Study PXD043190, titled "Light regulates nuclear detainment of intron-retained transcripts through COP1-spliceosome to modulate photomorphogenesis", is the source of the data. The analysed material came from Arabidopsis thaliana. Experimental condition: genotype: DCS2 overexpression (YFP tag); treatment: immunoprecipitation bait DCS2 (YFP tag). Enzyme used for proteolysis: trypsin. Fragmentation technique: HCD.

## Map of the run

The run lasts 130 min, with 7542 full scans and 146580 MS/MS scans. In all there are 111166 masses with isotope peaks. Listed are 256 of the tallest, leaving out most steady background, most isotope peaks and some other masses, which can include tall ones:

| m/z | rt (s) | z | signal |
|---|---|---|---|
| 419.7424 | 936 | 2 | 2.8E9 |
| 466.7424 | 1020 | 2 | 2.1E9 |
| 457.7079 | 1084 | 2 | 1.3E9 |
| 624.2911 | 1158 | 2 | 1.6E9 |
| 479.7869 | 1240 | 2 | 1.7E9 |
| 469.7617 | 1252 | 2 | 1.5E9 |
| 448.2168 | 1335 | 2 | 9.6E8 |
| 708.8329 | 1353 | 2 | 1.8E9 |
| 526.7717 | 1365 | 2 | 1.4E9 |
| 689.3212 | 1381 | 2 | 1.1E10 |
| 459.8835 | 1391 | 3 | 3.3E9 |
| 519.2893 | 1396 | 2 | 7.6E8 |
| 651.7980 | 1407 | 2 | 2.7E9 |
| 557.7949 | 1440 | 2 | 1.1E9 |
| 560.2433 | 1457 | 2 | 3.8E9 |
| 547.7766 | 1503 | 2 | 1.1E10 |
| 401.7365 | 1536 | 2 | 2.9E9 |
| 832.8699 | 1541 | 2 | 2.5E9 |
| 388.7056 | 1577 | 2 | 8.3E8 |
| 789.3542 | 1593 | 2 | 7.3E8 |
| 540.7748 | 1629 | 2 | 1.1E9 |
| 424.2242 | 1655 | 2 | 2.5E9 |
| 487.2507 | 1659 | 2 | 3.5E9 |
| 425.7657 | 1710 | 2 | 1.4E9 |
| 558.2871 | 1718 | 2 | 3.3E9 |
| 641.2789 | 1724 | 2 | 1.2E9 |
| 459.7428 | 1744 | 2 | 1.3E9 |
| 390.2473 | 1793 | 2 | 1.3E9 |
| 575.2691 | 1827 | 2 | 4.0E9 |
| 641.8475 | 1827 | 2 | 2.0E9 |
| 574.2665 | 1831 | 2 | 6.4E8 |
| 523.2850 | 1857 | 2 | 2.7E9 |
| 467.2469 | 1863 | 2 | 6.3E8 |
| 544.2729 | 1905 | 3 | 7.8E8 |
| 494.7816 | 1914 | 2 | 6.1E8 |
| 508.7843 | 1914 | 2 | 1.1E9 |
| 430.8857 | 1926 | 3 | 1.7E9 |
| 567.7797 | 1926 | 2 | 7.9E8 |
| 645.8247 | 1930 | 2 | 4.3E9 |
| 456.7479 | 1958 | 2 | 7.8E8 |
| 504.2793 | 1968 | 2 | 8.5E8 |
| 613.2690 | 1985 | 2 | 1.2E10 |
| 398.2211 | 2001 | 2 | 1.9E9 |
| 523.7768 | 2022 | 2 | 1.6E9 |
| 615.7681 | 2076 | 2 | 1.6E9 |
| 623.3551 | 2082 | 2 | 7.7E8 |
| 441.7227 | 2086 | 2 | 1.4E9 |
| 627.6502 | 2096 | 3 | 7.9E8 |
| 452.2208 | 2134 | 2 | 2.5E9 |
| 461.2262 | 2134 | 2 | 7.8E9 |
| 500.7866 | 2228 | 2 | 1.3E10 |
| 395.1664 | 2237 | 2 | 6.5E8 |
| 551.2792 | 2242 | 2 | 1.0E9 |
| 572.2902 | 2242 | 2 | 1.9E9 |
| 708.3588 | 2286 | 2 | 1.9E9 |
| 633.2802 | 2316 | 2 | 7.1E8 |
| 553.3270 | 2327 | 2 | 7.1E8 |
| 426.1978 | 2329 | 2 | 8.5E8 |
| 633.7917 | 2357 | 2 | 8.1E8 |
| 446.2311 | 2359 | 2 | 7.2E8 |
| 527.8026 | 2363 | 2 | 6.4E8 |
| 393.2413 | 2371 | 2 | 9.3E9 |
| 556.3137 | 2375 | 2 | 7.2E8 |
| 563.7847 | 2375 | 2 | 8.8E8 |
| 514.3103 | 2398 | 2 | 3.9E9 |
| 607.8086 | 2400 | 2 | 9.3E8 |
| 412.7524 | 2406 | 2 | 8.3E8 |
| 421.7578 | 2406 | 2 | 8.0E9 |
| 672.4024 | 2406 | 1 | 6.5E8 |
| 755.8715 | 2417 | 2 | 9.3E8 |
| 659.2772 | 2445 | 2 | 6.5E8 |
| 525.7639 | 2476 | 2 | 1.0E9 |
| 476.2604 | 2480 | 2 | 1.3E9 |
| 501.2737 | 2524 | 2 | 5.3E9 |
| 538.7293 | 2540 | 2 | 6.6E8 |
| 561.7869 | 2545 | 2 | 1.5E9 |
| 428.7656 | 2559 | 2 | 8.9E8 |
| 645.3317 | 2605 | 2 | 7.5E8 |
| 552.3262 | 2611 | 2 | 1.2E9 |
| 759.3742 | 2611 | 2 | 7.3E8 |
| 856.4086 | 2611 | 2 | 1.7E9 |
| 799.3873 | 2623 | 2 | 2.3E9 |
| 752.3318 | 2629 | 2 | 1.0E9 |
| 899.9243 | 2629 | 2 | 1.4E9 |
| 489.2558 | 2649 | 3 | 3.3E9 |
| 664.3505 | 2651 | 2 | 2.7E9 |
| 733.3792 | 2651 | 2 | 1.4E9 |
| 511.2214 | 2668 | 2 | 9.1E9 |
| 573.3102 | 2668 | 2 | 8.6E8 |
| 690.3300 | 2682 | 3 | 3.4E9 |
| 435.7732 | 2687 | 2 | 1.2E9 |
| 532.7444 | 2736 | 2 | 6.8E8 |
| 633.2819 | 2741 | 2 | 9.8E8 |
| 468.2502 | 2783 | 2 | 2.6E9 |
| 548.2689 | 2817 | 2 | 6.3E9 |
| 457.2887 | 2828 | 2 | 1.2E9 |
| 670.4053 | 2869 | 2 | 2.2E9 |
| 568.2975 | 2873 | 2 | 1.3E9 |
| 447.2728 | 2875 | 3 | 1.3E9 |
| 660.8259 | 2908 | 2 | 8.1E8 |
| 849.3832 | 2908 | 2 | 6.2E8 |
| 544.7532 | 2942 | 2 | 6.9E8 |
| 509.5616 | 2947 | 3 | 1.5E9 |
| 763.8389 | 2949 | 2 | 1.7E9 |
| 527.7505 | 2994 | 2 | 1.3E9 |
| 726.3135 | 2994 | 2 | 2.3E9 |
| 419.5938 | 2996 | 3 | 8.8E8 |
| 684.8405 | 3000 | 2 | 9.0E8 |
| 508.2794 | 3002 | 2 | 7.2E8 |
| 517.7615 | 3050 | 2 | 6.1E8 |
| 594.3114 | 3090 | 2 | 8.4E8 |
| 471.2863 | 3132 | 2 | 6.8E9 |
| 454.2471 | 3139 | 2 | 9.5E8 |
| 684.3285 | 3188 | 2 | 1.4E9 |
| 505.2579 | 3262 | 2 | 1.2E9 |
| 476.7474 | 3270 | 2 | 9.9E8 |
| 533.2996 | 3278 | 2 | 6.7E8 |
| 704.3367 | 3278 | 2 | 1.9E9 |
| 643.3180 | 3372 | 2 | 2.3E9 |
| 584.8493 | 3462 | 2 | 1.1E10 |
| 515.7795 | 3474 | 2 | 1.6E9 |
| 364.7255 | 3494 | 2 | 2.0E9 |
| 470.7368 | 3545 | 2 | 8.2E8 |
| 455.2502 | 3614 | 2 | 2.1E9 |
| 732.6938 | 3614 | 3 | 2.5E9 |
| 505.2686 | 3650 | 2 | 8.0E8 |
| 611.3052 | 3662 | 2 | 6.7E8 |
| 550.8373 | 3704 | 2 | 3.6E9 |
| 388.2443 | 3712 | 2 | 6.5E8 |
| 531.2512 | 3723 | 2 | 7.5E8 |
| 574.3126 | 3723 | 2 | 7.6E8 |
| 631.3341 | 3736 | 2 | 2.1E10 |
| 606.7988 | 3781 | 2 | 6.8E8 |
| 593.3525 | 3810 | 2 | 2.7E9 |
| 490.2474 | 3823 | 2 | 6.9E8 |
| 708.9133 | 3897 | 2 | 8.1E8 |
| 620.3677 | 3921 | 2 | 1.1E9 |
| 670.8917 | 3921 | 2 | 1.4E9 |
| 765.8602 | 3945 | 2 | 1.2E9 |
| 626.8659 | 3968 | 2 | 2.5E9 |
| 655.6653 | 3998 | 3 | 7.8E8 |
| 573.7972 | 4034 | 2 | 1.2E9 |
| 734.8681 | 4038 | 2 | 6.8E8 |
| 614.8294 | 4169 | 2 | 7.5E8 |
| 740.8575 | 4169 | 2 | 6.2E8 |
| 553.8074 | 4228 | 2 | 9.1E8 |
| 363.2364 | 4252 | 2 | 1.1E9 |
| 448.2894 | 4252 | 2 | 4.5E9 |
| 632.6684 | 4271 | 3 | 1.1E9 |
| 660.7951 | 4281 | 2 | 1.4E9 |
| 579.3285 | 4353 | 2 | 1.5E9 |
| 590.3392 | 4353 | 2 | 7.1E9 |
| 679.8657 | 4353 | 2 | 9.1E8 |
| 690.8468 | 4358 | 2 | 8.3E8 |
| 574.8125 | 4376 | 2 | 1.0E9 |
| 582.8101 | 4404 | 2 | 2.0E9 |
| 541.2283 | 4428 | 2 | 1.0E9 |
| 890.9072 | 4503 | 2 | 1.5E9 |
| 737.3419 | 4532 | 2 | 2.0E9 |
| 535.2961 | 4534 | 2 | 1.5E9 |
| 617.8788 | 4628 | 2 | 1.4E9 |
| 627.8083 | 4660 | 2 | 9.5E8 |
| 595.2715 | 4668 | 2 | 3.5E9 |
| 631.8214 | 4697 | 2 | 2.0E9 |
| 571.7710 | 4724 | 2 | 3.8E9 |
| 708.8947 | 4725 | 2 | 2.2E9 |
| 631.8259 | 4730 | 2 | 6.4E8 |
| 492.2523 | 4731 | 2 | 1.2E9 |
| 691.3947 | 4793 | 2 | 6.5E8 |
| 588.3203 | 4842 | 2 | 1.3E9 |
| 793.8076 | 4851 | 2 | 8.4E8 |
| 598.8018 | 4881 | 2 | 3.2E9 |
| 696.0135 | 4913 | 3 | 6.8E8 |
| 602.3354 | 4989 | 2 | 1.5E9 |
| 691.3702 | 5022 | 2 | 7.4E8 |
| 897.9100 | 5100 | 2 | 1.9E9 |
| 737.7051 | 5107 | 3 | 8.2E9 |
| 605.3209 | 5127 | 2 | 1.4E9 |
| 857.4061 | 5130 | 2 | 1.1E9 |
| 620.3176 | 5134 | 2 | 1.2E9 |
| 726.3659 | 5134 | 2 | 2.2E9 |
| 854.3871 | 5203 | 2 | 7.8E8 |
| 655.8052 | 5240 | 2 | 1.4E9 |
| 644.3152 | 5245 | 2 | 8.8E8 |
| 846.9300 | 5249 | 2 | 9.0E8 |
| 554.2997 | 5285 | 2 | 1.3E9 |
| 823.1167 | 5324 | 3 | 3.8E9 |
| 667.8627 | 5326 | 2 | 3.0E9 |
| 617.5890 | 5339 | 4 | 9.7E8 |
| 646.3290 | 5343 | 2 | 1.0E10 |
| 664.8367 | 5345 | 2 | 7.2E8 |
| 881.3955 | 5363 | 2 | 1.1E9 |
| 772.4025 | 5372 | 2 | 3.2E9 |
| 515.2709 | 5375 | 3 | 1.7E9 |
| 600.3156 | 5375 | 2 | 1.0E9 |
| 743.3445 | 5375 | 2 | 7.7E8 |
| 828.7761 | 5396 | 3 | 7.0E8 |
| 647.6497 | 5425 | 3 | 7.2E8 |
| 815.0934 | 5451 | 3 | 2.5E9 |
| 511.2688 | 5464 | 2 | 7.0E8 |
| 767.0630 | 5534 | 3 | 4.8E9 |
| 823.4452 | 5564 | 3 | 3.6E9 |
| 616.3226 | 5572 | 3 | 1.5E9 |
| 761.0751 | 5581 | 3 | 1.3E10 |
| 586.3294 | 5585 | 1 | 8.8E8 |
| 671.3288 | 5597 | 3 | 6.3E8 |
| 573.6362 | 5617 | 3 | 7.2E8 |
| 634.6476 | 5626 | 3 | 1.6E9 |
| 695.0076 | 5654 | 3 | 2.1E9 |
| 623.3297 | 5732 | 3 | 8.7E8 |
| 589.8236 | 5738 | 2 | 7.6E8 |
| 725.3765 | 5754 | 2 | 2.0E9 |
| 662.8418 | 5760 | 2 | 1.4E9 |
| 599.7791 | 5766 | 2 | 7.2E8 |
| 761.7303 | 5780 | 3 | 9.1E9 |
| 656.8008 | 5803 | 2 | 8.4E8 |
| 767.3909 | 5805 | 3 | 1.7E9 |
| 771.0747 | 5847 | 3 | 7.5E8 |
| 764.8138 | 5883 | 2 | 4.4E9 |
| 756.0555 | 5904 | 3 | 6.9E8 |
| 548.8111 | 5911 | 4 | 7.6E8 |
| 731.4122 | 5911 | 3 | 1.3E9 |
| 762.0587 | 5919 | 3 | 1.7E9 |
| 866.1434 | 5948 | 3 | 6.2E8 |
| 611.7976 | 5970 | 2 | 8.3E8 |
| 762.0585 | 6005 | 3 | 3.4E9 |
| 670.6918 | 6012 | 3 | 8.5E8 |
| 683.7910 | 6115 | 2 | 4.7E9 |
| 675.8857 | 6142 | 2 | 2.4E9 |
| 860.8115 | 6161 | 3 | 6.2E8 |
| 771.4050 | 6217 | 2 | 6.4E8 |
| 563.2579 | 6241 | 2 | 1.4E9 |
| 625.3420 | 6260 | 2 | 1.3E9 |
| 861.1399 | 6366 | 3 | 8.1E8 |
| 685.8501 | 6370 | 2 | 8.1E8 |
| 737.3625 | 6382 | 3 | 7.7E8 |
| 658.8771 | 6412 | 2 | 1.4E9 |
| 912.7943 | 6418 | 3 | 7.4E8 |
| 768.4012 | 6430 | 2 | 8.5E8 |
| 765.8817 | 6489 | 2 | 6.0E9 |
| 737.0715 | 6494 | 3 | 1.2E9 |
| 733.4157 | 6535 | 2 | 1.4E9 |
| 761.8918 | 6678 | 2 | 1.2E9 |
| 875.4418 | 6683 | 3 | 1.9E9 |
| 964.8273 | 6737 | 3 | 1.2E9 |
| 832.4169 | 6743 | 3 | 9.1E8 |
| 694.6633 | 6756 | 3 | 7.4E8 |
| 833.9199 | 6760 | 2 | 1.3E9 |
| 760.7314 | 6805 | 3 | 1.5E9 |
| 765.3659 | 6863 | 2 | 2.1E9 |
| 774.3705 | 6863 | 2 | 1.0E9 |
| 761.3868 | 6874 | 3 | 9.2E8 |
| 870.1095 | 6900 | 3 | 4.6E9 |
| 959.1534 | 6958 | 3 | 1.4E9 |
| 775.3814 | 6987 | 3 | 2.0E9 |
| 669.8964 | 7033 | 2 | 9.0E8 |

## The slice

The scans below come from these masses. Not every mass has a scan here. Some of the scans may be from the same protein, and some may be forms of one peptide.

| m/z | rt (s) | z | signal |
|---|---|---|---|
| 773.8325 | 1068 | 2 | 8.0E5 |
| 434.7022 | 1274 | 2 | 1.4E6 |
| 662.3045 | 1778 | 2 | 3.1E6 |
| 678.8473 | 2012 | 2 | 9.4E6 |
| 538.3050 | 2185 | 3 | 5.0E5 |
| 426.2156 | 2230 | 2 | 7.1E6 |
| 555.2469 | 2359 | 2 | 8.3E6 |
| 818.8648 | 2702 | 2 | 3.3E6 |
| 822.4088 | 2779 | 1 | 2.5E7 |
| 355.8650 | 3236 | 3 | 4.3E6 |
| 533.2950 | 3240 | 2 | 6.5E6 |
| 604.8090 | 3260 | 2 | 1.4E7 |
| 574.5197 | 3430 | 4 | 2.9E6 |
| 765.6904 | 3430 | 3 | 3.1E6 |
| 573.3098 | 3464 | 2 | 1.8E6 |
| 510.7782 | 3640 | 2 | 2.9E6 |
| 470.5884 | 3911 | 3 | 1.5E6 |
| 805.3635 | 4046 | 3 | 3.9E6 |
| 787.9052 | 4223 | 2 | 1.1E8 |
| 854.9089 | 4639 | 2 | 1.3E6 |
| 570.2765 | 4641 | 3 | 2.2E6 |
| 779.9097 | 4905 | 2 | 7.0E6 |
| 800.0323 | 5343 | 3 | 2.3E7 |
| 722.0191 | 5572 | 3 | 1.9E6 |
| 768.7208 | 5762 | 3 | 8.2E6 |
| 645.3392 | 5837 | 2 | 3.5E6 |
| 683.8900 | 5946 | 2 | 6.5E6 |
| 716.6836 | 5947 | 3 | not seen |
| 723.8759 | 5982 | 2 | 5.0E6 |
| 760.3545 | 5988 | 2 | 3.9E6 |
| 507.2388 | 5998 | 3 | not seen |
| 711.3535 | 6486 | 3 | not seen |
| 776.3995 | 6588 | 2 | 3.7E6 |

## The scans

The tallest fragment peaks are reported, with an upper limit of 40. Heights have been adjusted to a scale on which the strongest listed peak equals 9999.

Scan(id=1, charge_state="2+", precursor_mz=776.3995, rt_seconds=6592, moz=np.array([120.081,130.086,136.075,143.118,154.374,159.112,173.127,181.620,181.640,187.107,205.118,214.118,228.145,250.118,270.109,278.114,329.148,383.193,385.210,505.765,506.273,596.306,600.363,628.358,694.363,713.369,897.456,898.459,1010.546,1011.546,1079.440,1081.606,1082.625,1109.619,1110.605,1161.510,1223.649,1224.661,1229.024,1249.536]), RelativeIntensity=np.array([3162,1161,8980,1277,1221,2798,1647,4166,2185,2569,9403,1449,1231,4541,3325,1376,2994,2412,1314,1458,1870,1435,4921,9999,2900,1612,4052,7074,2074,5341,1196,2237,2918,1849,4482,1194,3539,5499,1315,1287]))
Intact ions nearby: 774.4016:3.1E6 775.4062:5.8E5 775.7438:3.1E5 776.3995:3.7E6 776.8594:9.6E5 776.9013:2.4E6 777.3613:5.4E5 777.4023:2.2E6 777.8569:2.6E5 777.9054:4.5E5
Ions assigned:
628.358 b6
136.075 immonium Y
600.363 a6
897.456 b9
1223.649 b12
270.109 internal-PGD
120.081 immonium F
329.148 y2
383.193 internal-PGDL
1081.606 a11
1010.546 b10
1109.619 b11
505.765 b10(2+)
596.306 internal-PGDLVN
385.210 internal-GDLV
228.145 b2
Top candidate: ARFPGVPGDLVNYF (confidence 0.85)

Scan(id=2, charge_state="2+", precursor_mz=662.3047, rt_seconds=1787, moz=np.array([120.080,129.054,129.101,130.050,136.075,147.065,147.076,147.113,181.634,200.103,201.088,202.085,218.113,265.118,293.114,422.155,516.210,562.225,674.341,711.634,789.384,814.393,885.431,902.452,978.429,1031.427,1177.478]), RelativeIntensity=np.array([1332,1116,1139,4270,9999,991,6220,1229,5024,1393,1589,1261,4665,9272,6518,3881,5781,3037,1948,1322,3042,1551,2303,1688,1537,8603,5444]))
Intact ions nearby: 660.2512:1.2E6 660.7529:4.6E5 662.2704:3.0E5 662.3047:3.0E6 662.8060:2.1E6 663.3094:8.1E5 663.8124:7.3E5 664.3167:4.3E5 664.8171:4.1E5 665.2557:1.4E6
Ions assigned:
136.075 immonium Y
265.118 a2
293.114 b2
147.076 y1
218.113 y2
130.050 y1-17
422.155 b3
789.384 y7
885.431 y8-17
674.341 y6
902.452 y8
201.088 y2-17
978.429 b8
200.103 y2-18
Top candidate: YEELDKEAQAQ (confidence 0.99)

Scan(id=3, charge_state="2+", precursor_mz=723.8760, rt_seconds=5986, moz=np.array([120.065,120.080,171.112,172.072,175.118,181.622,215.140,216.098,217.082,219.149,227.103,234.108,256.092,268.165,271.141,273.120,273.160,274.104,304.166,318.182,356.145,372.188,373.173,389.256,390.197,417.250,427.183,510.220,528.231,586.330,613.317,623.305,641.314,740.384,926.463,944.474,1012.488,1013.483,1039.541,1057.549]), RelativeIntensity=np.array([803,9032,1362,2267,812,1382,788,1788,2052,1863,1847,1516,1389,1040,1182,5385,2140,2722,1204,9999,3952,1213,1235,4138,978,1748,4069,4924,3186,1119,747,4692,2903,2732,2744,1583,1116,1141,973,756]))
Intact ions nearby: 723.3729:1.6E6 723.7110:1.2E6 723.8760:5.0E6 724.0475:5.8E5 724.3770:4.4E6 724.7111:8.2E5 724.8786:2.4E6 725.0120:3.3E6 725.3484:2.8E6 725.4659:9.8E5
Ions assigned:
318.182 b3
120.080 immonium F
273.120 y3-18
389.256 a4
427.183 internal-PEEA
356.145 internal-PEE
528.231 internal-PEEAT
641.314 internal-PEEATI
926.463 b9-18
274.104 y3-17
172.072 internal-GN
217.082 y2-17
227.103 internal-PE
216.098 y2-18
417.250 b4
944.474 b9
234.108 y2
171.112 b2
373.173 y4-17
372.188 y4-18
304.166 internal-GFV
271.141 internal-VGN
1013.483 y10-17
1012.488 y10-18
390.197 y4
1039.541 b10-18
120.065 y1
215.140 internal-TI
1057.549 b10
Top candidate: IGFVPEEATIVGNT (confidence 0.99)

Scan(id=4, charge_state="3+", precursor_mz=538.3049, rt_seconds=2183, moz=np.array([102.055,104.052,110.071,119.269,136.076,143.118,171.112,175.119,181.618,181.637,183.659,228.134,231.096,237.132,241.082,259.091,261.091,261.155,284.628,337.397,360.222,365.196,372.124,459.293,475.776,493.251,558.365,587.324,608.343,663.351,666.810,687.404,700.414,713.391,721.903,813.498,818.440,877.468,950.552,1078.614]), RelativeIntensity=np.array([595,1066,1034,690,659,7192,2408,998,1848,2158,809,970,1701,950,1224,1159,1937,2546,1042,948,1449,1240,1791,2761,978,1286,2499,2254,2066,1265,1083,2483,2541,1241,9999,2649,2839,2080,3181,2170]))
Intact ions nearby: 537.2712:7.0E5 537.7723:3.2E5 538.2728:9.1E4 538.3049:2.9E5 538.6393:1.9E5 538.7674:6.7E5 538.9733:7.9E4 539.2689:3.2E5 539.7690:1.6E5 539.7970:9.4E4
Ions assigned:
721.903 y13(2+)
143.118 a2
950.552 y8
813.498 y7
700.414 y6
171.112 b2
587.324 y5
1078.614 y9
608.343 y10(2+)
663.351 b7
713.391 y13-17(2+)
365.196 internal-VHQ
110.071 immonium H
175.119 y1
475.776 y8(2+)
228.134 b3
Top candidate: AVGAVHQHLIQNGLR (confidence 0.99)

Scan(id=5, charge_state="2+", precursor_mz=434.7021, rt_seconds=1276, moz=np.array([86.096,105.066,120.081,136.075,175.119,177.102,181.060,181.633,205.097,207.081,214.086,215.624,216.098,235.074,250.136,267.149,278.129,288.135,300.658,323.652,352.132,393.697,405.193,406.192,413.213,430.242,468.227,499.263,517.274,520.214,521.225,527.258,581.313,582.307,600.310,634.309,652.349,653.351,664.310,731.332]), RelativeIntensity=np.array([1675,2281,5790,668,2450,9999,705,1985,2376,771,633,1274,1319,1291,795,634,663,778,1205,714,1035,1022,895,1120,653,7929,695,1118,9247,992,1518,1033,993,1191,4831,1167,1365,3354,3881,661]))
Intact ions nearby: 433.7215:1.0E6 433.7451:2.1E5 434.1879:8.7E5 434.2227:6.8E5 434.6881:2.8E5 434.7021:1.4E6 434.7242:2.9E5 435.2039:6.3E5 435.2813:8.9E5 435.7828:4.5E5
Ions assigned:
177.102 a2
517.274 y5
430.242 y4
120.081 immonium F
600.310 y6-64
664.310 y6
175.119 y1
205.097 b2
235.074 internal-M(ox)S
215.624 y4(2+)
406.192 y7(2+)
499.263 y5-18
352.132 b3
250.136 y5-18(2+)
288.135 b3-64
207.081 internal-M(ox)S-28
323.652 y6-18(2+)
413.213 y4-17
Top candidate: GFM(ox)SPASR (confidence 0.99)

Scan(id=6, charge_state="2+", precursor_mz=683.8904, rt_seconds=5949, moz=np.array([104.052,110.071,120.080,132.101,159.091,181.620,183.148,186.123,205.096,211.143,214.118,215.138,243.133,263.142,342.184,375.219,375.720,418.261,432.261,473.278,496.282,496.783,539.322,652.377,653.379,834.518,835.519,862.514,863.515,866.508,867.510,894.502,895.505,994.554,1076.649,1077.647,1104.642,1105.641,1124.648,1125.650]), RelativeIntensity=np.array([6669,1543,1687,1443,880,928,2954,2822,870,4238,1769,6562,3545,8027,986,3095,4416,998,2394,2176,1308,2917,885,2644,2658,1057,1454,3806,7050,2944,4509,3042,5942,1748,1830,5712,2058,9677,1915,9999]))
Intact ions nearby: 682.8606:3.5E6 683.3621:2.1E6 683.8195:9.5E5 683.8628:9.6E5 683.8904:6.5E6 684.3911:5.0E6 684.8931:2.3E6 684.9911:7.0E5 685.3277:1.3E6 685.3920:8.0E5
Ions assigned:
263.142 y2
104.052 immonium M
215.138 a2
243.133 b2
894.502 b8
866.508 a8
652.377 internal-PTRPSI
473.278 y4
1104.642 b10
1124.648 y10
1076.649 a10
132.101 y1
496.282 b9(2+)
342.184 internal-PIM
Top candidate: LEPTRPSIPIML (confidence 0.80)

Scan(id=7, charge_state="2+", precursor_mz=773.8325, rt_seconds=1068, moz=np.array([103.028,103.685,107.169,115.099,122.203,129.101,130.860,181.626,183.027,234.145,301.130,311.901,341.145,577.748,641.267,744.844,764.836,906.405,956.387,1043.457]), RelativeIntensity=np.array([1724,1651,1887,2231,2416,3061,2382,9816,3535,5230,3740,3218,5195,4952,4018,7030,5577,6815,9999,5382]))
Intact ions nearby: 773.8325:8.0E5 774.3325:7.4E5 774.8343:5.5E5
Ions assigned:
956.387 b9
906.405 y8
1043.457 y9
234.145 y2
341.145 b4
641.267 b6
301.130 internal-YH
129.101 y1-18
Top candidate: PGGEYHSNNPEMSK (confidence 0.90)

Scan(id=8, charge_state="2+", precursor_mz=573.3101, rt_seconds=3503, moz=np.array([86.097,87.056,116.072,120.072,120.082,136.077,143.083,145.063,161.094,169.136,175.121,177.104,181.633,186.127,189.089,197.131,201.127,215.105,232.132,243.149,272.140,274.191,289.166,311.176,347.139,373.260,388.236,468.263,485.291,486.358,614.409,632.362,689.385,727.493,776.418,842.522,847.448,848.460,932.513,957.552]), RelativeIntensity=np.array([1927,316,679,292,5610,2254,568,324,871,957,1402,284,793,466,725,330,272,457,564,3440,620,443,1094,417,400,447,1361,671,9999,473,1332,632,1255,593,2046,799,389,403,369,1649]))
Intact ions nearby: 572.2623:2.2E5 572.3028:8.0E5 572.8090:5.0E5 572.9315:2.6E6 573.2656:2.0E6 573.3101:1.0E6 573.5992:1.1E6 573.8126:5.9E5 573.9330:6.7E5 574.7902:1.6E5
Ions assigned:
86.097 immonium L/I
957.552 y8
175.121 y1
614.409 y5
161.094 a2
842.522 y7
189.089 b2
727.493 y6
373.260 y3
274.191 y2
Top candidate: STDDLQIVVR (confidence 0.99)

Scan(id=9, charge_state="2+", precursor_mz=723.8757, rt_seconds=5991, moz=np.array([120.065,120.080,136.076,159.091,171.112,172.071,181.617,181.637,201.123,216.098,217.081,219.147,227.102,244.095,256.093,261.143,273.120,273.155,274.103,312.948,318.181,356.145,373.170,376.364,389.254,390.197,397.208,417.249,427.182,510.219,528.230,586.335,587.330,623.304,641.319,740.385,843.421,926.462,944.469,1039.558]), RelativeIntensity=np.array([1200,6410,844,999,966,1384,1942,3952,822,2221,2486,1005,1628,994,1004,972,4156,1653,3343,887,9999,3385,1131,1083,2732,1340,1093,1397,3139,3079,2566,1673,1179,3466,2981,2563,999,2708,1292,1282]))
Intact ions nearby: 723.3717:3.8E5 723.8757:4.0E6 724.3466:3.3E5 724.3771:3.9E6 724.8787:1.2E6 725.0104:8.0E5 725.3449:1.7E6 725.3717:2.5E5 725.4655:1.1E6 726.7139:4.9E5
Same precursor as scan 3 and at about the same time. Shared peaks include scan 3's b2, b3, b4, b9, y1 and y4.
Ions assigned:
318.181 b3
120.080 immonium F
273.120 y3-18
356.145 internal-PEE
274.103 y3-17
427.182 internal-PEEA
389.254 a4
926.462 b9-18
528.230 internal-PEEAT
217.081 y2-17
216.098 y2-18
227.102 internal-PE
417.249 b4
172.071 internal-GN
390.197 y4
944.469 b9
120.065 y1
373.170 y4-17
843.421 b8
171.112 b2
Top candidate: IGFVPEEATIVGNT (confidence 0.99)

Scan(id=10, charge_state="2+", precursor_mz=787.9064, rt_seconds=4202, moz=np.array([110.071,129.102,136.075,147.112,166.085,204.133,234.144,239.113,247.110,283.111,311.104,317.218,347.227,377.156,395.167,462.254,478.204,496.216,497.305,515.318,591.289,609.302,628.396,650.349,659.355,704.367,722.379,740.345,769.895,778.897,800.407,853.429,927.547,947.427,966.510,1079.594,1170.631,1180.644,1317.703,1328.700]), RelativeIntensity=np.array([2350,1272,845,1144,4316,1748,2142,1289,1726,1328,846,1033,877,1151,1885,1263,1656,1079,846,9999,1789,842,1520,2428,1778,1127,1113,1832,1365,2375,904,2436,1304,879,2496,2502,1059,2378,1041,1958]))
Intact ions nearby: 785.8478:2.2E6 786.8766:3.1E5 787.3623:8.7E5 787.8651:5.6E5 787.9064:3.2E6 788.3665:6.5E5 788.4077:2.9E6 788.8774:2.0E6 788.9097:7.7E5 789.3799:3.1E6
Ions assigned:
515.318 y5
778.897 p-18(2+)
1328.700 y14
204.133 y2
247.110 b2
628.396 y6
927.547 y9
129.102 y1-18
147.112 y1
1170.631 y12
317.218 y3
497.305 y5-18
Top candidate: VM(ox)GTGDAAEVIPTIGK (confidence 0.99)
Likely also present: EQHTLIIYDDLSK/2 at m/z 787.90, with y2 234.144, y3 347.227, b3 395.167, y4 462.254, b4 496.216, b6 722.379, y6 740.345, y7 853.429, y8 966.510, y9 1079.594, y10 1180.644, y11 1317.703

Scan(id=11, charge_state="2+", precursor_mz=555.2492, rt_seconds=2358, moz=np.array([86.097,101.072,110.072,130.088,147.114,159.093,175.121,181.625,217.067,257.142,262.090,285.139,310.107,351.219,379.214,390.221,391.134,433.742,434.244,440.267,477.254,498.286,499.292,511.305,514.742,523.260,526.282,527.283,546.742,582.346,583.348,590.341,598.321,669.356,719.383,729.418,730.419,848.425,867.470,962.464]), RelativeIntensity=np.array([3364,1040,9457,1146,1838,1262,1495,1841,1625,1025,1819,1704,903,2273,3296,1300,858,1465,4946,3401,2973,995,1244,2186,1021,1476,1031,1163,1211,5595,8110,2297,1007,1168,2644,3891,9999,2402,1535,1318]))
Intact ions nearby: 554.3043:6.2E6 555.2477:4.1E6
Ions assigned:
86.097 immonium L/I
477.254 y4
719.383 y6
848.425 y7
590.341 y5
147.114 y1
262.090 b2
523.260 p-64(2+)
962.464 y8
390.221 y3
159.093 immonium W
546.742 p-17(2+)
130.088 y1-17
391.134 b3
Top candidate: M(ox)NEELSGWK (confidence 0.99)

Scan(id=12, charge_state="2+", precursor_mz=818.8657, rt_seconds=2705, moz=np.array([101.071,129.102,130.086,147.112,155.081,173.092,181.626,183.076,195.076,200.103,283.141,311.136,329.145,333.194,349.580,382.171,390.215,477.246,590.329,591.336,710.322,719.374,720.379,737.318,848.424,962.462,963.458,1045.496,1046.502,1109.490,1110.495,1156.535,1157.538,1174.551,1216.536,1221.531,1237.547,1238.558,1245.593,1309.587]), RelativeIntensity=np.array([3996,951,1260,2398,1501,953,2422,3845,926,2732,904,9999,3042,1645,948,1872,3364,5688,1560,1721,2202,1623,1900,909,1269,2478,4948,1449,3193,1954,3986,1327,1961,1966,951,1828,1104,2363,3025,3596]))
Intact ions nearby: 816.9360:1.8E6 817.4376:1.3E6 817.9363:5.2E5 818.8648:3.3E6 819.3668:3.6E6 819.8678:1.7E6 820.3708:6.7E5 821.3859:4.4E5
Relative to scan 11, the neutral mass is about 527.23 Da heavier. Recurring here: that scan's y1, y3, y4, y5, y6, y7 and y8.
Ions assigned:
311.136 b3-18
477.246 y4
101.071 immonium Q
183.076 b2-18
390.215 y3
329.145 b3
200.103 internal-AQ
962.462 y8
147.112 y1
710.322 y12-17(2+)
1109.490 y9
382.171 b4-18
333.194 y2
719.374 y6
590.329 y5
1045.496 y9-64
848.424 y7
130.086 y1-17
1237.547 y10
173.092 a2
129.102 y1-18
Top candidate: EAQAQM(ox)NEELSGWK (confidence 0.99)

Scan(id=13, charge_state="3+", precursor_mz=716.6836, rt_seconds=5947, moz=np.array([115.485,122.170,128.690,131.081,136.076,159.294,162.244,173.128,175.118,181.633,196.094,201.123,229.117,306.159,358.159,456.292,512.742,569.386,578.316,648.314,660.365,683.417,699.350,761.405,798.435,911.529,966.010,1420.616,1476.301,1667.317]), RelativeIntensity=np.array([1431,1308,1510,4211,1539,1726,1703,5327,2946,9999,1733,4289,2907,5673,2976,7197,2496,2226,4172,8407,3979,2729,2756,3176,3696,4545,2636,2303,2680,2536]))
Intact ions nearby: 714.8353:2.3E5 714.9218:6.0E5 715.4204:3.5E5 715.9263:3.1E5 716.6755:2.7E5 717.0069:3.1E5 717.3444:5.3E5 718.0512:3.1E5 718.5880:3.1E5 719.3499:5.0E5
Ions assigned:
456.292 y4
911.529 y8
201.123 a2
578.316 y10(2+)
798.435 y7
358.159 b3
175.118 y1
229.117 b2
683.417 y6
136.076 immonium Y
Top candidate: IDEMYQVNPM(ox)LDNLPAIR (confidence 0.95)

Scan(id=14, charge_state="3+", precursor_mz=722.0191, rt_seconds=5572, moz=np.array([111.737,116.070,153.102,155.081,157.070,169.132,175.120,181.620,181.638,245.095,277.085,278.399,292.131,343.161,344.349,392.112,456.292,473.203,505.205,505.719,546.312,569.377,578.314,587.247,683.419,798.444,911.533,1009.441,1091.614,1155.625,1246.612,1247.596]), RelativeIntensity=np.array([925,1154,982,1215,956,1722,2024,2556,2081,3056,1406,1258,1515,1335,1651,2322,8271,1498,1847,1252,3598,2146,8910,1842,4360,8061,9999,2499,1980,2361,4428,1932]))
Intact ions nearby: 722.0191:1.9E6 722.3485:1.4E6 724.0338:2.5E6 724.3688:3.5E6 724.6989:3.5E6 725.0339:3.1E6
Compared with scan 13, the neutral mass is about 16.01 Da heavier. Shared peaks include scan 13's y1, y4, y6, y7, y8 and y10(2+).
Ions assigned:
911.533 y8
578.314 y10(2+)
456.292 y4
798.444 y7
683.419 y6
546.312 y10-64(2+)
245.095 internal-PM(ox)
1009.441 b8
1155.625 y10
392.112 internal-DEM(ox)
569.377 y5
175.120 y1
505.205 b4
587.247 internal-PM(ox)LDN
292.131 internal-YQ
277.085 internal-EM(ox)
343.161 internal-LDN
Top candidate: IDEM(ox)YQVNPM(ox)LDNLPAIR (confidence 0.90)

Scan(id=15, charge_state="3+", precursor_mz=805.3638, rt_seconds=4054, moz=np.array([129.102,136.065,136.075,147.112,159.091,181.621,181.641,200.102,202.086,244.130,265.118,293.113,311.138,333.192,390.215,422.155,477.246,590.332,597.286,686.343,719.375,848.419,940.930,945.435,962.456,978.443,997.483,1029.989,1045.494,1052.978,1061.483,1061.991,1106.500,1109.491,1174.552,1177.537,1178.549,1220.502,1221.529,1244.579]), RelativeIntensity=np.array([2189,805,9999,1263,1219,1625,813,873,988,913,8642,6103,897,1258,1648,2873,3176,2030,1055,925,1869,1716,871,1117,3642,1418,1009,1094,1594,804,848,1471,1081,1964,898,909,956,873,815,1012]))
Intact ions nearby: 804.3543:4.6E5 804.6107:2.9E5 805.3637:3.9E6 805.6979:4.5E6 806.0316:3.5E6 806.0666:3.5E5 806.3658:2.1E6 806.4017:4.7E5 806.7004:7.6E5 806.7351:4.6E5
Against scan 12, this peptide measures about 777.35 Da heavier. The peaks in common include scan 12's y2, y3, y4, y5, y6, y7, y8 and y9. Shifted by that mass: that scan's b3 to 1106.500 (b9 here).
Ions assigned:
136.075 immonium Y
265.118 a2
293.113 b2
962.456 y8
477.246 y4
422.155 b3
129.102 y1-18
590.332 y5
1109.491 y9
719.375 y6
848.419 y7
390.215 y3
1045.494 y9-64
1061.991 y18(2+) M+1
978.443 b8
147.112 y1
333.192 y2
159.091 immonium W
945.435 y8-17
1106.500 b9
1178.549 b10 M+1
244.130 internal-DK
1177.537 b10
200.102 internal-AQ
1061.483 y18(2+)
1052.978 y18-17(2+)
Top candidate: YEELDKEAQAQM(ox)NEELSGWK (confidence 0.99)

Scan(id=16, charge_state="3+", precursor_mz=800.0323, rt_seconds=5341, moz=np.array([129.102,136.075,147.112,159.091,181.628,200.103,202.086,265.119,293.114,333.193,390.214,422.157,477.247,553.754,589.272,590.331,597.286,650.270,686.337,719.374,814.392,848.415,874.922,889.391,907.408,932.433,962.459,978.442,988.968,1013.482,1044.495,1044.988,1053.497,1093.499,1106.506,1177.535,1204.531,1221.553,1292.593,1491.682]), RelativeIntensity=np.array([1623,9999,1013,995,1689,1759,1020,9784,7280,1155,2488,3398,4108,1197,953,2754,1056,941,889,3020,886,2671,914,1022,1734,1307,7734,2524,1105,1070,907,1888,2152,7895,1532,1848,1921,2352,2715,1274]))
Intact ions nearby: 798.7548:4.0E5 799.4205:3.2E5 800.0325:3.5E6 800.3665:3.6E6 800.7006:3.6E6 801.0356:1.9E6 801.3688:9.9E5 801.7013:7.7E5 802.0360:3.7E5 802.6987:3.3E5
Relative to scan 15, this peptide measures about 15.99 Da lighter. The peaks in common include that scan's y1, y2, y3, y4, y5, y6, y7 and y8. Shifted by that mass, divided by the ion's charge: that scan's y9 to 1093.499, y18(2+) to 1053.497.
Ions assigned:
136.075 immonium Y
265.119 a2
1093.499 y9
962.459 y8
293.114 b2
477.247 y4
422.157 b3
719.374 y6
590.331 y5
1292.593 y11
848.415 y7
978.442 b8
390.214 y3
1221.553 y10
1053.497 y18(2+)
1204.531 y10-17
1044.988 y18-17(2+)
1177.535 b10
200.103 internal-AQ
907.408 b7
129.102 y1-18
1106.506 b9
932.433 y16(2+)
1491.682 y13
553.754 b9(2+)
333.193 y2
988.968 y17(2+)
889.391 b7-18
147.112 y1
159.091 immonium W
589.272 b10(2+)
650.270 b5
874.922 y15(2+)
1044.495 y18-18(2+)
Top candidate: YEELDKEAQAQMNEELSGWK (confidence 0.99)

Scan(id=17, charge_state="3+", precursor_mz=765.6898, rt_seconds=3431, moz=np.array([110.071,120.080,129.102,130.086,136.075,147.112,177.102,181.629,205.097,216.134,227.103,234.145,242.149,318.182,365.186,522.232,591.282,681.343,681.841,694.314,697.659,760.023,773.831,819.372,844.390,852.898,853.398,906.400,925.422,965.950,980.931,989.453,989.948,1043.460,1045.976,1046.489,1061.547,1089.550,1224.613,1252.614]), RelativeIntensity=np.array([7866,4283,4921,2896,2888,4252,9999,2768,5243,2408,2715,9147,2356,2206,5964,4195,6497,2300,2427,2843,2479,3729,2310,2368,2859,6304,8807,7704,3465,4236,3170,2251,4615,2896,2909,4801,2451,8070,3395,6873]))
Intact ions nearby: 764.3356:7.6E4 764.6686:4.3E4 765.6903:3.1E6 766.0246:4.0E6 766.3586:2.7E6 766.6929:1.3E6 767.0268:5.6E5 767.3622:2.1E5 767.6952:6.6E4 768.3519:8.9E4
Relative to scan 7, the neutral mass is about 748.40 Da heavier. Shared peaks include scan 7's y2, y8 and y9. Shifted by that mass: that scan's b4 to 1089.550 (b10 here).
Ions assigned:
177.102 a2
234.145 y2
853.398 b15(2+) M+1
1089.550 b10
110.071 immonium H
906.400 y8
1252.614 b11
591.282 y5
852.898 b15(2+)
365.186 y3
205.097 b2
129.102 y1-18
989.948 y17(2+) M+1
120.080 immonium F
147.112 y1
965.950 b17(2+)
522.232 y9(2+)
760.023 p-17(3+)
925.422 y16(2+)
1224.613 a11
980.931 y17-17(2+)
130.086 y1-17
1043.460 y9
136.075 immonium Y
844.390 b15-17(2+)
227.103 internal-PE
697.659 y18(3+)
1061.547 a10
216.134 y2-18
819.372 y7
242.149 internal-IQ
773.831 y14(2+)
989.453 y17(2+)
318.182 b3
Top candidate: GFIQFRPGGEYHSNNPEMSK (confidence 0.99)

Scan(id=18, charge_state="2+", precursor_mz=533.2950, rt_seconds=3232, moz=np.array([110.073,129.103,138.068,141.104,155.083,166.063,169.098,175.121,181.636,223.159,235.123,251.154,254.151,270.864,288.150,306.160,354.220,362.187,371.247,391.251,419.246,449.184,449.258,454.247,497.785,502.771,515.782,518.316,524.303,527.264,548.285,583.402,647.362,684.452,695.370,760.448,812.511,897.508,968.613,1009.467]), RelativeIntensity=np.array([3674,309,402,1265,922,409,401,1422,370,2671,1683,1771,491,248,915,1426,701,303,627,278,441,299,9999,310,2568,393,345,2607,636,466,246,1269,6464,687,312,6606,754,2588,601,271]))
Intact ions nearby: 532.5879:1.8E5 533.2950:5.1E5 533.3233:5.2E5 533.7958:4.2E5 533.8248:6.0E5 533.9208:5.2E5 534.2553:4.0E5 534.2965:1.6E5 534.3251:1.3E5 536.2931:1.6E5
Ions assigned:
449.258 y7(2+)
760.448 y6
647.362 y5
110.073 immonium H
223.159 internal-HI-28
518.316 y4
897.508 y7
497.785 y8(2+)
251.154 internal-HI
235.123 internal-PH
306.160 b3
175.121 y1
141.104 a2
288.150 b3-18
354.220 y3-17
524.303 p-18(2+)
371.247 y3
419.246 b4
169.098 b2
695.370 b6
391.251 a4
548.285 b5
Top candidate: APHIEFPVR (confidence 0.99)

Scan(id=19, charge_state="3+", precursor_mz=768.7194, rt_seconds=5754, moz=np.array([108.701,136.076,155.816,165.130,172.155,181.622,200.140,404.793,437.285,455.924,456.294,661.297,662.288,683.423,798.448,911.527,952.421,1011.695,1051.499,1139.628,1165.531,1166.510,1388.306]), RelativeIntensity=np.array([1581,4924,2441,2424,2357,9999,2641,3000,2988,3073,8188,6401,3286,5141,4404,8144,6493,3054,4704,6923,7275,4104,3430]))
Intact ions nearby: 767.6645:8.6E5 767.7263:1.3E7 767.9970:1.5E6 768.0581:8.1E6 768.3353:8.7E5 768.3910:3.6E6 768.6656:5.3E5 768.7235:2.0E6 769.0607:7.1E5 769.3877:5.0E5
Against scan 14, the neutral mass is about 140.10 Da heavier. The peaks in common include scan 14's y4, y6, y7 and y8.
Ions assigned:
456.294 y4
911.527 y8
1165.531 b9
1139.628 y10
952.421 b7
661.297 b5
683.423 y6
136.076 immonium Y
1051.499 b8
798.448 y7
Top candidate: RIDEM(ox)YQVNPMLDNLPAIR (confidence 0.90)

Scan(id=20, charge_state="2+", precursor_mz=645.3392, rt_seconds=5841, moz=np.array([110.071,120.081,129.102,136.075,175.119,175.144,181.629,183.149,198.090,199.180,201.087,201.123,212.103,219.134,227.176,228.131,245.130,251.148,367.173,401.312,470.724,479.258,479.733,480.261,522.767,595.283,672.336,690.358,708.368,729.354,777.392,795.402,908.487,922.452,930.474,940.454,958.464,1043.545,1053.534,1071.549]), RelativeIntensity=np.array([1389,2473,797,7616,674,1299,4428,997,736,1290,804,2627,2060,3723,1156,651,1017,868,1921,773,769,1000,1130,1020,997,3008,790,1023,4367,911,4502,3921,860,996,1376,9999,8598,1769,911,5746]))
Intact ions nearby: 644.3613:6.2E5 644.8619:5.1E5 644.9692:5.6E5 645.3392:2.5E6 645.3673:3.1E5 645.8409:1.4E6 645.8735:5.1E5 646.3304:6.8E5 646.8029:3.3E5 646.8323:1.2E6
Ions assigned:
940.454 b8-18
958.464 b8
136.075 immonium Y
1071.549 b9
777.392 b7-18
708.368 b6
795.402 b7
219.134 y2
595.283 b5
201.123 y2-18
212.103 b2-18
367.173 b3
110.071 immonium H
930.474 a8
199.180 internal-LL-28
227.176 internal-LL
479.733 b8(2+)
690.358 b6-18
480.261 b4
479.258 internal-HLDL
1053.534 b9-18
251.148 internal-HL
Top candidate: TQHLDLSYLLS (confidence 0.99)

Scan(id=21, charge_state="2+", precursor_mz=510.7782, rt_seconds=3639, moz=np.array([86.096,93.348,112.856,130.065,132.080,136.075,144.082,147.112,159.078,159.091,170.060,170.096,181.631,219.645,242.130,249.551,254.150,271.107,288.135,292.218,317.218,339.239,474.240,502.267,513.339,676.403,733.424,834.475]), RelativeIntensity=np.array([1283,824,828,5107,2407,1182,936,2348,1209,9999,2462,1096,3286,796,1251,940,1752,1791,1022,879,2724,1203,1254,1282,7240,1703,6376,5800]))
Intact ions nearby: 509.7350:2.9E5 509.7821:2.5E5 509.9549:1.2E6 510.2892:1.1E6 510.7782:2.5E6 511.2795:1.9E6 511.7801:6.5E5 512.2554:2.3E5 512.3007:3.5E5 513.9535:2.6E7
Ions assigned:
159.091 immonium W
513.339 y5
733.424 y7
834.475 y8
317.218 y3
147.112 y1
254.150 internal-PVG
676.403 y6
86.096 immonium L/I
502.267 p-17(2+)
159.078 internal-TG
136.075 immonium Y
288.135 b2
Top candidate: WTGYPVGIK (confidence 0.99)

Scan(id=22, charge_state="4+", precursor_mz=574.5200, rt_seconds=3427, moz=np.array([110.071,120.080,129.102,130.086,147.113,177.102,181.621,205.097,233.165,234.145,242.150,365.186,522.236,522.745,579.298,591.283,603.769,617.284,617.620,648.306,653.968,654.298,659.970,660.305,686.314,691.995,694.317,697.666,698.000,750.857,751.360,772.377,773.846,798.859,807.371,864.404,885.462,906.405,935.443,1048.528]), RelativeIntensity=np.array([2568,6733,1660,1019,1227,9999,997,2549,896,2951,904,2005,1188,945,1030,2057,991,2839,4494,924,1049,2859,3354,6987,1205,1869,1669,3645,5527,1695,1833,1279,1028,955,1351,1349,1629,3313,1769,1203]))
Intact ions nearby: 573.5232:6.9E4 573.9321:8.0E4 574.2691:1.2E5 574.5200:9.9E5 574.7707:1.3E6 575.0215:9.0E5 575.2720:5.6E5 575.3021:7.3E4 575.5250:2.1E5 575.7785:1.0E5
The same neutral mass as scan 17, in a different charge state and at about the same time. Recurring here: that scan's y1, y2, y3, y5, y8, y9(2+), y14(2+) and y18(3+).
Ions assigned:
177.102 a2
660.305 y17(3+) M+1
120.080 immonium F
698.000 y18(3+) M+1
617.620 y16(3+) M+1
697.666 y18(3+)
659.970 y17(3+)
906.405 y8
234.145 y2
617.284 y16(3+)
110.071 immonium H
205.097 b2
591.283 y5
365.186 y3
129.102 y1-18
147.113 y1
522.236 y9(2+)
773.846 y14(2+)
130.086 y1-17
603.769 y10(2+)
242.150 internal-IQ
Top candidate: GFIQFRPGGEYHSNNPEMSK (confidence 0.99)

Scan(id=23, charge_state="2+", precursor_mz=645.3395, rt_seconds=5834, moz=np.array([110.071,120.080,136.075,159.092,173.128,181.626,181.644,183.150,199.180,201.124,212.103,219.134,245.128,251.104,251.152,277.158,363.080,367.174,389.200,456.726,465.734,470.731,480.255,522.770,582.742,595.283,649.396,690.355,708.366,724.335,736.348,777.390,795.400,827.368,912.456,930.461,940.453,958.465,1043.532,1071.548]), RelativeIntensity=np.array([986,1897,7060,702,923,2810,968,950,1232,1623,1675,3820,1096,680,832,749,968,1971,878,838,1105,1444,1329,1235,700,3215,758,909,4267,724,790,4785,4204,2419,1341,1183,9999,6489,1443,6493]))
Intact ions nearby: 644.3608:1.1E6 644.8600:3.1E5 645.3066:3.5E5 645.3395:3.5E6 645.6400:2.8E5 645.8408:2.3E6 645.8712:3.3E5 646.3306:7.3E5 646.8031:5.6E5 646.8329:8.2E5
The same precursor as scan 20 and at about the same time. Shared peaks include that scan's b3, b4, b5, b6, b7, b8, b9 and y2.
Ions assigned:
940.453 b8-18
136.075 immonium Y
1071.548 b9
958.465 b8
777.390 b7-18
708.366 b6
795.400 b7
219.134 y2
595.283 b5
367.174 b3
212.103 b2-18
201.124 y2-18
470.731 b8-18(2+)
480.255 b4
110.071 immonium H
690.355 b6-18
389.200 b7-18(2+)
251.152 internal-HL
251.104 internal-SY
Top candidate: TQHLDLSYLLS (confidence 0.99)

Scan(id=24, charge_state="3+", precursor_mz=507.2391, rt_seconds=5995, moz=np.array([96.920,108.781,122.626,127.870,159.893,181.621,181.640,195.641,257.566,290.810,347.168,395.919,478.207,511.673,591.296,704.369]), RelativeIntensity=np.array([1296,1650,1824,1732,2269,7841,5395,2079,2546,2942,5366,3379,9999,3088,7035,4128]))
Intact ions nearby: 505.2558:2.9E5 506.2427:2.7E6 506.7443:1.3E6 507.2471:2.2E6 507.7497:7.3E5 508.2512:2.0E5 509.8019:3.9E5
Ions assigned:
478.207 y4
591.296 y5
347.168 y3
704.369 y6
Top candidate: DSAENLGELLMGDR (confidence 0.90)

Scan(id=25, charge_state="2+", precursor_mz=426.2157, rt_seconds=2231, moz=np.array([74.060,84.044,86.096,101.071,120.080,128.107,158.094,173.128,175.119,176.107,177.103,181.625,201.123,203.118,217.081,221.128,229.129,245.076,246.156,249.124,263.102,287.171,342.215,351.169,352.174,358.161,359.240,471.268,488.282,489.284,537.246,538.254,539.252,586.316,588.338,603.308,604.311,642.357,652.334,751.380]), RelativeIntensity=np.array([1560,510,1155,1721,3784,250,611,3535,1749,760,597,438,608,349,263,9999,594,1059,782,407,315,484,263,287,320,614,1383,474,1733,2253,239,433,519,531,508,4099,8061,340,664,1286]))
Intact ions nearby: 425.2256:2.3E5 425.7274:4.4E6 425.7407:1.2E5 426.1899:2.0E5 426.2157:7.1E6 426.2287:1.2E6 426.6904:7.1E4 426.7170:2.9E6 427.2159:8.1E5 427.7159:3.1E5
Ions assigned:
221.128 a2
603.308 y5
120.080 immonium F
175.119 y1
488.282 y4
74.060 a1
359.240 y3
86.096 immonium L/I
245.076 internal-DE
246.156 y2
358.161 internal-DEL
158.094 y1-17
229.129 y2-17
84.044 immonium E-18
249.124 b2
263.102 internal-FD
217.081 internal-DE-28
342.215 y3-17
Top candidate: TFDELAR (confidence 0.99)

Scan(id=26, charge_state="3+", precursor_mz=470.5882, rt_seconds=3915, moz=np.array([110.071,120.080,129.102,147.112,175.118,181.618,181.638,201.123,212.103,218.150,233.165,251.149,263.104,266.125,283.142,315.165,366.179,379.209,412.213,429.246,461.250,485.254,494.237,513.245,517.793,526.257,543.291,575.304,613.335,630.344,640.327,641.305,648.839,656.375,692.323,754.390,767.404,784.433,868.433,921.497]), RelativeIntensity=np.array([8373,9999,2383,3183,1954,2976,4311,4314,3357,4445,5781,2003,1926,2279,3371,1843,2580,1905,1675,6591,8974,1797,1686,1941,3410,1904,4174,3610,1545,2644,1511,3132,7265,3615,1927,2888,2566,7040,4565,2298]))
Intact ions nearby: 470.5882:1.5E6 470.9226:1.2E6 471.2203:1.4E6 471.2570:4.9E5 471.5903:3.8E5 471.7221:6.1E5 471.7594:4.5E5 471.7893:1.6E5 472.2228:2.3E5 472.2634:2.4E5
Ions assigned:
120.080 immonium F
461.250 y8(2+)
110.071 immonium H
648.839 y11(2+)
784.433 y7
429.246 y4
233.165 a2
218.150 y2
201.123 y2-17
543.291 y5
656.375 y6
575.304 y10(2+)
517.793 y9(2+)
283.142 internal-PNA
212.103 internal-NP
147.112 y1
754.390 b6
366.179 internal-DLH
767.404 y7-17
129.102 y1-18
921.497 y8
266.125 internal-HQ
251.149 internal-LH
513.245 internal-FDLH
263.104 internal-FD
379.209 internal-LHQ
526.257 y5-17
315.165 y3-17
494.237 internal-DLHQ
640.327 y11-17(2+)
Top candidate: IFDLHQINPNAK (confidence 0.99)

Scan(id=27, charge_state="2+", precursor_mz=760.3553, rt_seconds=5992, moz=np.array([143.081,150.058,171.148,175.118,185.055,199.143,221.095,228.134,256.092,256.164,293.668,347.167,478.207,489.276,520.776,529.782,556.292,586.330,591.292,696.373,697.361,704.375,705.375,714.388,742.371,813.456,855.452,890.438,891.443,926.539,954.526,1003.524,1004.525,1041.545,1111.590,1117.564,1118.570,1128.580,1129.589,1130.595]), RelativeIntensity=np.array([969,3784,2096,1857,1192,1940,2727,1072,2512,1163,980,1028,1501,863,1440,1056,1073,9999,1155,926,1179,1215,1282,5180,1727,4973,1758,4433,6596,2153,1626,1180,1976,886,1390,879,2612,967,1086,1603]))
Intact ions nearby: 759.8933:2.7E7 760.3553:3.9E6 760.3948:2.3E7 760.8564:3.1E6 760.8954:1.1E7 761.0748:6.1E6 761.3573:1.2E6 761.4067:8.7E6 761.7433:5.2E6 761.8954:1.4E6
The same neutral mass as scan 24, at another charge and at about the same time. Recurring here: that scan's y3, y4, y5 and y6.
Ions assigned:
890.438 y8
256.092 b3-18
175.118 y1
478.207 y4
704.375 y6
185.055 b2-18
1003.524 y9
591.292 y5
347.167 y3
1117.564 y10
Top candidate: DSAENLGELLMGDR (confidence 0.99)

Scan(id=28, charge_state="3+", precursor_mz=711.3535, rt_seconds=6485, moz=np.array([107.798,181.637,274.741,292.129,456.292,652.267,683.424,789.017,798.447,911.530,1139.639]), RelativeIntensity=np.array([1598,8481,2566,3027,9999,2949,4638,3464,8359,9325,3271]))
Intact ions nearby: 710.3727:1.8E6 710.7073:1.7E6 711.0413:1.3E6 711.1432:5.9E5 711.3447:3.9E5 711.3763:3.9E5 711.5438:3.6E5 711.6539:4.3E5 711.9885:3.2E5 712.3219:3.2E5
Against scan 13, this peptide measures about 15.99 Da lighter. Recurring here: scan 13's y4, y6, y7 and y8.
Ions assigned:
456.292 y4
911.530 y8
798.447 y7
683.424 y6
1139.639 y10
292.129 internal-YQ
652.267 b5
Top candidate: IDEMYQVNPMLDNLPAIR (confidence 0.90)

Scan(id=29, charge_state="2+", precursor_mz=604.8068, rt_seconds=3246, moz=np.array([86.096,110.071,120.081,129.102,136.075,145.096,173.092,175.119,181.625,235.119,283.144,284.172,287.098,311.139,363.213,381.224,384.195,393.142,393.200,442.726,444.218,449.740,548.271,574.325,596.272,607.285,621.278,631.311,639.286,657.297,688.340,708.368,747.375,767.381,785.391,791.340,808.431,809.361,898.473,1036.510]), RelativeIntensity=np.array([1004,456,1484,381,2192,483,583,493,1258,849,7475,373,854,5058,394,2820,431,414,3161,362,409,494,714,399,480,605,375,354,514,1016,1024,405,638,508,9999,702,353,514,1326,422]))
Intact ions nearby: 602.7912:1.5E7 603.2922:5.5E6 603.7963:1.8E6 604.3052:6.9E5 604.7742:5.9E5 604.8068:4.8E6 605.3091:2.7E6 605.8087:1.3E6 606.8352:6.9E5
Ions assigned:
785.391 y7
283.144 a2
311.139 b2
393.200 y7(2+)
381.224 y3
136.075 immonium Y
120.081 immonium F
898.473 y8
688.340 y6
86.096 immonium L/I
235.119 internal-PH
639.286 internal-PGSYPH
767.381 y7-18
449.740 y8(2+)
110.071 immonium H
384.195 y7-18(2+)
363.213 y3-18
129.102 y1-18
284.172 y2
631.311 y5
Top candidate: FYLPGSYPHK (confidence 0.99)

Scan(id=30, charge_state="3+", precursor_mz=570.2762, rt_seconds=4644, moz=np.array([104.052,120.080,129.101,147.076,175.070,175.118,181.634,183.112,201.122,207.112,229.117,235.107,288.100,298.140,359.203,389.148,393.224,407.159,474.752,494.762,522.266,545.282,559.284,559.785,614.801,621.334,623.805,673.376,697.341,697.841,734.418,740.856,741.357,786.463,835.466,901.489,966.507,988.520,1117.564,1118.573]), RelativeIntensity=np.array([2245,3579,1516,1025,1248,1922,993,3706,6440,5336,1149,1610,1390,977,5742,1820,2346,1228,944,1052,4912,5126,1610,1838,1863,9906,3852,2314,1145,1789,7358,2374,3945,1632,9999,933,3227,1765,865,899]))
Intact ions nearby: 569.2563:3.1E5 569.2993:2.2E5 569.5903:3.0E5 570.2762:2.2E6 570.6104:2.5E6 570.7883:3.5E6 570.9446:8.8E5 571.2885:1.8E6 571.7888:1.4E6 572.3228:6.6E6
Ions assigned:
201.122 a2
359.203 y3
545.282 y4
741.357 y12(2+) M+1
623.805 y10(2+)
120.080 immonium F
740.856 y12(2+)
673.376 y5
175.118 y1
614.801 y10-18(2+)
559.785 y9(2+) M+1
697.841 y11(2+) M+1
988.520 y8
786.463 y6
559.284 y9(2+)
229.117 b2
697.341 y11(2+)
494.762 y8(2+)
298.140 b3-18
901.489 y7
1118.573 y9 M+1
1117.564 y9
Top candidate: EVSFEESDIKWPSR (confidence 0.99)

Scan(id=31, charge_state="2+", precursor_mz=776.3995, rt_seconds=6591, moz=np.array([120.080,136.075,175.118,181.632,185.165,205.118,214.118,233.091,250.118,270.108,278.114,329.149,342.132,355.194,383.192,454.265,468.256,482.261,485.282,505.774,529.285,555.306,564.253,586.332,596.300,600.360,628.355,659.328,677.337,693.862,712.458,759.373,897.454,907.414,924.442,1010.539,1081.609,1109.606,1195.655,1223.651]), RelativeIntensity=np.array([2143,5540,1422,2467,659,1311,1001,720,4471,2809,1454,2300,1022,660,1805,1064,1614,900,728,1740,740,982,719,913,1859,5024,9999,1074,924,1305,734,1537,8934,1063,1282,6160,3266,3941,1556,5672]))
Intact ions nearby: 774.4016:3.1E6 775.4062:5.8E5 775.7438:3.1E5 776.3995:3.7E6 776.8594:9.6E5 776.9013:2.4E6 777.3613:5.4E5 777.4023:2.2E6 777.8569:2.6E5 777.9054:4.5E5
The same precursor as scan 1 and at about the same time. Recurring here: scan 1's b6, b9, b10, b10(2+), b11, b12 and y2.
Ions assigned:
628.355 b6
897.454 b9
1010.539 b10
1223.651 b12
136.075 immonium Y
600.360 a6
250.118 internal-NY-28
1109.606 b11
1081.609 a11
270.108 internal-PGD
329.149 y2
120.080 immonium F
596.300 internal-PGDLVN
383.192 internal-PGDL
505.774 b10(2+)
1195.655 a12
278.114 internal-NY
693.862 b13(2+)
924.442 y8
907.414 y8-17
214.118 internal-VN
555.306 b11(2+)
482.261 internal-PGDLV
529.285 b5
Top candidate: ARFPGVPGDLVNYF (confidence 0.99)

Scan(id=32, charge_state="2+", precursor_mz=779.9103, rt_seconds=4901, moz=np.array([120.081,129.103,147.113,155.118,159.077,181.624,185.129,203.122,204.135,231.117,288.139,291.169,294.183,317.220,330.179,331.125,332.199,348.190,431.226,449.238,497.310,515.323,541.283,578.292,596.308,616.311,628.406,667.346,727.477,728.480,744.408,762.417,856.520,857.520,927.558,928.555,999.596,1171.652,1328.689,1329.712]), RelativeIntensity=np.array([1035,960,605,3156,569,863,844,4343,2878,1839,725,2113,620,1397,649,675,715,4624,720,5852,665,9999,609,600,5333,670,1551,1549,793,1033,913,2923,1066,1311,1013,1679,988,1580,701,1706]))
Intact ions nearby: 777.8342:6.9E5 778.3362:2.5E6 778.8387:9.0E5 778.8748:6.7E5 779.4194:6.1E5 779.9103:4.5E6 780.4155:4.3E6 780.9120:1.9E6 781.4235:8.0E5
Relative to scan 10, this peptide measures about 15.99 Da lighter. Shared peaks include that scan's y1, y2, y3, y5, y6 and y9. Shifted by that mass: that scan's b2 to 231.117.
Ions assigned:
515.323 y5
203.122 a2
204.135 y2
231.117 b2
628.406 y6
317.220 y3
856.520 y8
927.558 y9
129.103 y1-18
727.477 y7
288.139 b3
331.125 internal-GTGD
497.310 y5-18
147.113 y1
Top candidate: VMGTGDAAEVIPTIGK (confidence 0.99)

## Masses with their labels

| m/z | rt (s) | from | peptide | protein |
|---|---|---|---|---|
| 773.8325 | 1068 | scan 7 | PGGEYHSNNPEMSK | GLU1 |
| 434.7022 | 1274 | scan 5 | GFM(ox)SPASR | TMN11 (or a close relative) |
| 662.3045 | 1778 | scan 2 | YEELDKEAQAQ | TMN11 (or a close relative) |
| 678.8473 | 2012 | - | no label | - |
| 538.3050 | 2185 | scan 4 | AVGAVHQHLIQNGLR | GLU1 (or a close relative) |
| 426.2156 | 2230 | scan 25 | TFDELAR | GLU1 |
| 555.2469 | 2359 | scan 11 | M(ox)NEELSGWK | TMN11 (or a close relative) |
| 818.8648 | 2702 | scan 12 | EAQAQM(ox)NEELSGWK | TMN11 (or a close relative) |
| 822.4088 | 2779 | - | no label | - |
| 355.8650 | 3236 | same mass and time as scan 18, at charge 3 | APHIEFPVR | TMN11 |
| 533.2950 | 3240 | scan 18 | APHIEFPVR | TMN11 |
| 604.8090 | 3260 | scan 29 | FYLPGSYPHK | TMN11 |
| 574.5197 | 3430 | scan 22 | GFIQFRPGGEYHSNNPEMSK | GLU1 |
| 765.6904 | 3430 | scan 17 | GFIQFRPGGEYHSNNPEMSK | GLU1 |
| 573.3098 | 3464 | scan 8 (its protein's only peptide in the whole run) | STDDLQIVVR | RPA3A (rests on one peptide) |
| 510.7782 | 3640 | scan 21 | WTGYPVGIK | TMN11 |
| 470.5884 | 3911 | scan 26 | IFDLHQINPNAK | GLU1 |
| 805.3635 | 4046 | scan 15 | YEELDKEAQAQM(ox)NEELSGWK | TMN11 (or a close relative) |
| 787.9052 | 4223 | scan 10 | VM(ox)GTGDAAEVIPTIGK | TMN11 |
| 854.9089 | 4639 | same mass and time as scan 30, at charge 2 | EVSFEESDIKWPSR | TMN11 |
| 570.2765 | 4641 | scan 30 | EVSFEESDIKWPSR | TMN11 |
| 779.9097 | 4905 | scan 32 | VMGTGDAAEVIPTIGK | TMN11 |
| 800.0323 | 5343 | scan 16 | YEELDKEAQAQMNEELSGWK | TMN11 (or a close relative) |
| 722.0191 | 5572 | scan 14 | IDEM(ox)YQVNPM(ox)LDNLPAIR | TMN11 |
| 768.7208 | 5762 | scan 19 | RIDEM(ox)YQVNPMLDNLPAIR | TMN11 |
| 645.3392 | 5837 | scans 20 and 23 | TQHLDLSYLLS | GLU1 |
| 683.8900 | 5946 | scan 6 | LEPTRPSIPIML (uncertain) | GLU1, if the peptide is right |
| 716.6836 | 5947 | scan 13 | IDEMYQVNPM(ox)LDNLPAIR | TMN11 |
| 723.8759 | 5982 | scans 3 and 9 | IGFVPEEATIVGNT | GLU1 |
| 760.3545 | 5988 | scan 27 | DSAENLGELLMGDR | TMN11 |
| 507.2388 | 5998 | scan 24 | DSAENLGELLMGDR | TMN11 |
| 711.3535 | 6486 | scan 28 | IDEMYQVNPMLDNLPAIR | TMN11 |
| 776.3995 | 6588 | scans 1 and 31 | ARFPGVPGDLVNYF | GLU1 |

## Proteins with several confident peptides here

- Scans 1, 3, 4, 7, 9, 17, 20, 22, 23, 25, 26 and 31: 8 peptides of Ferredoxin-dependent glutamate synthase 1, chloroplastic/mitochondrial (GLU1, Q9ZNZ7). These scans cover residues 731-745, 867-873, 895-914, 1119-1130, 1261-1274, 1313-1323 and 1450-1463 of its 1622 residues. 1 of the peptides could also come from a close relative. Scan 6 may belong here too.
- Scans 2, 5, 10, 11, 12, 13, 14, 15, 16, 18, 19, 21, 24, 27, 28, 29, 30 and 32: 13 peptides of Transmembrane 9 superfamily member 11 (TMN11, Q9FYQ8). These scans cover residues 24-33, 72-85, 121-139, 150-158, 187-202, 264-277, 323-342, 382-389 and 491-499 of its 658 residues. 5 of the peptides could also come from a close relative.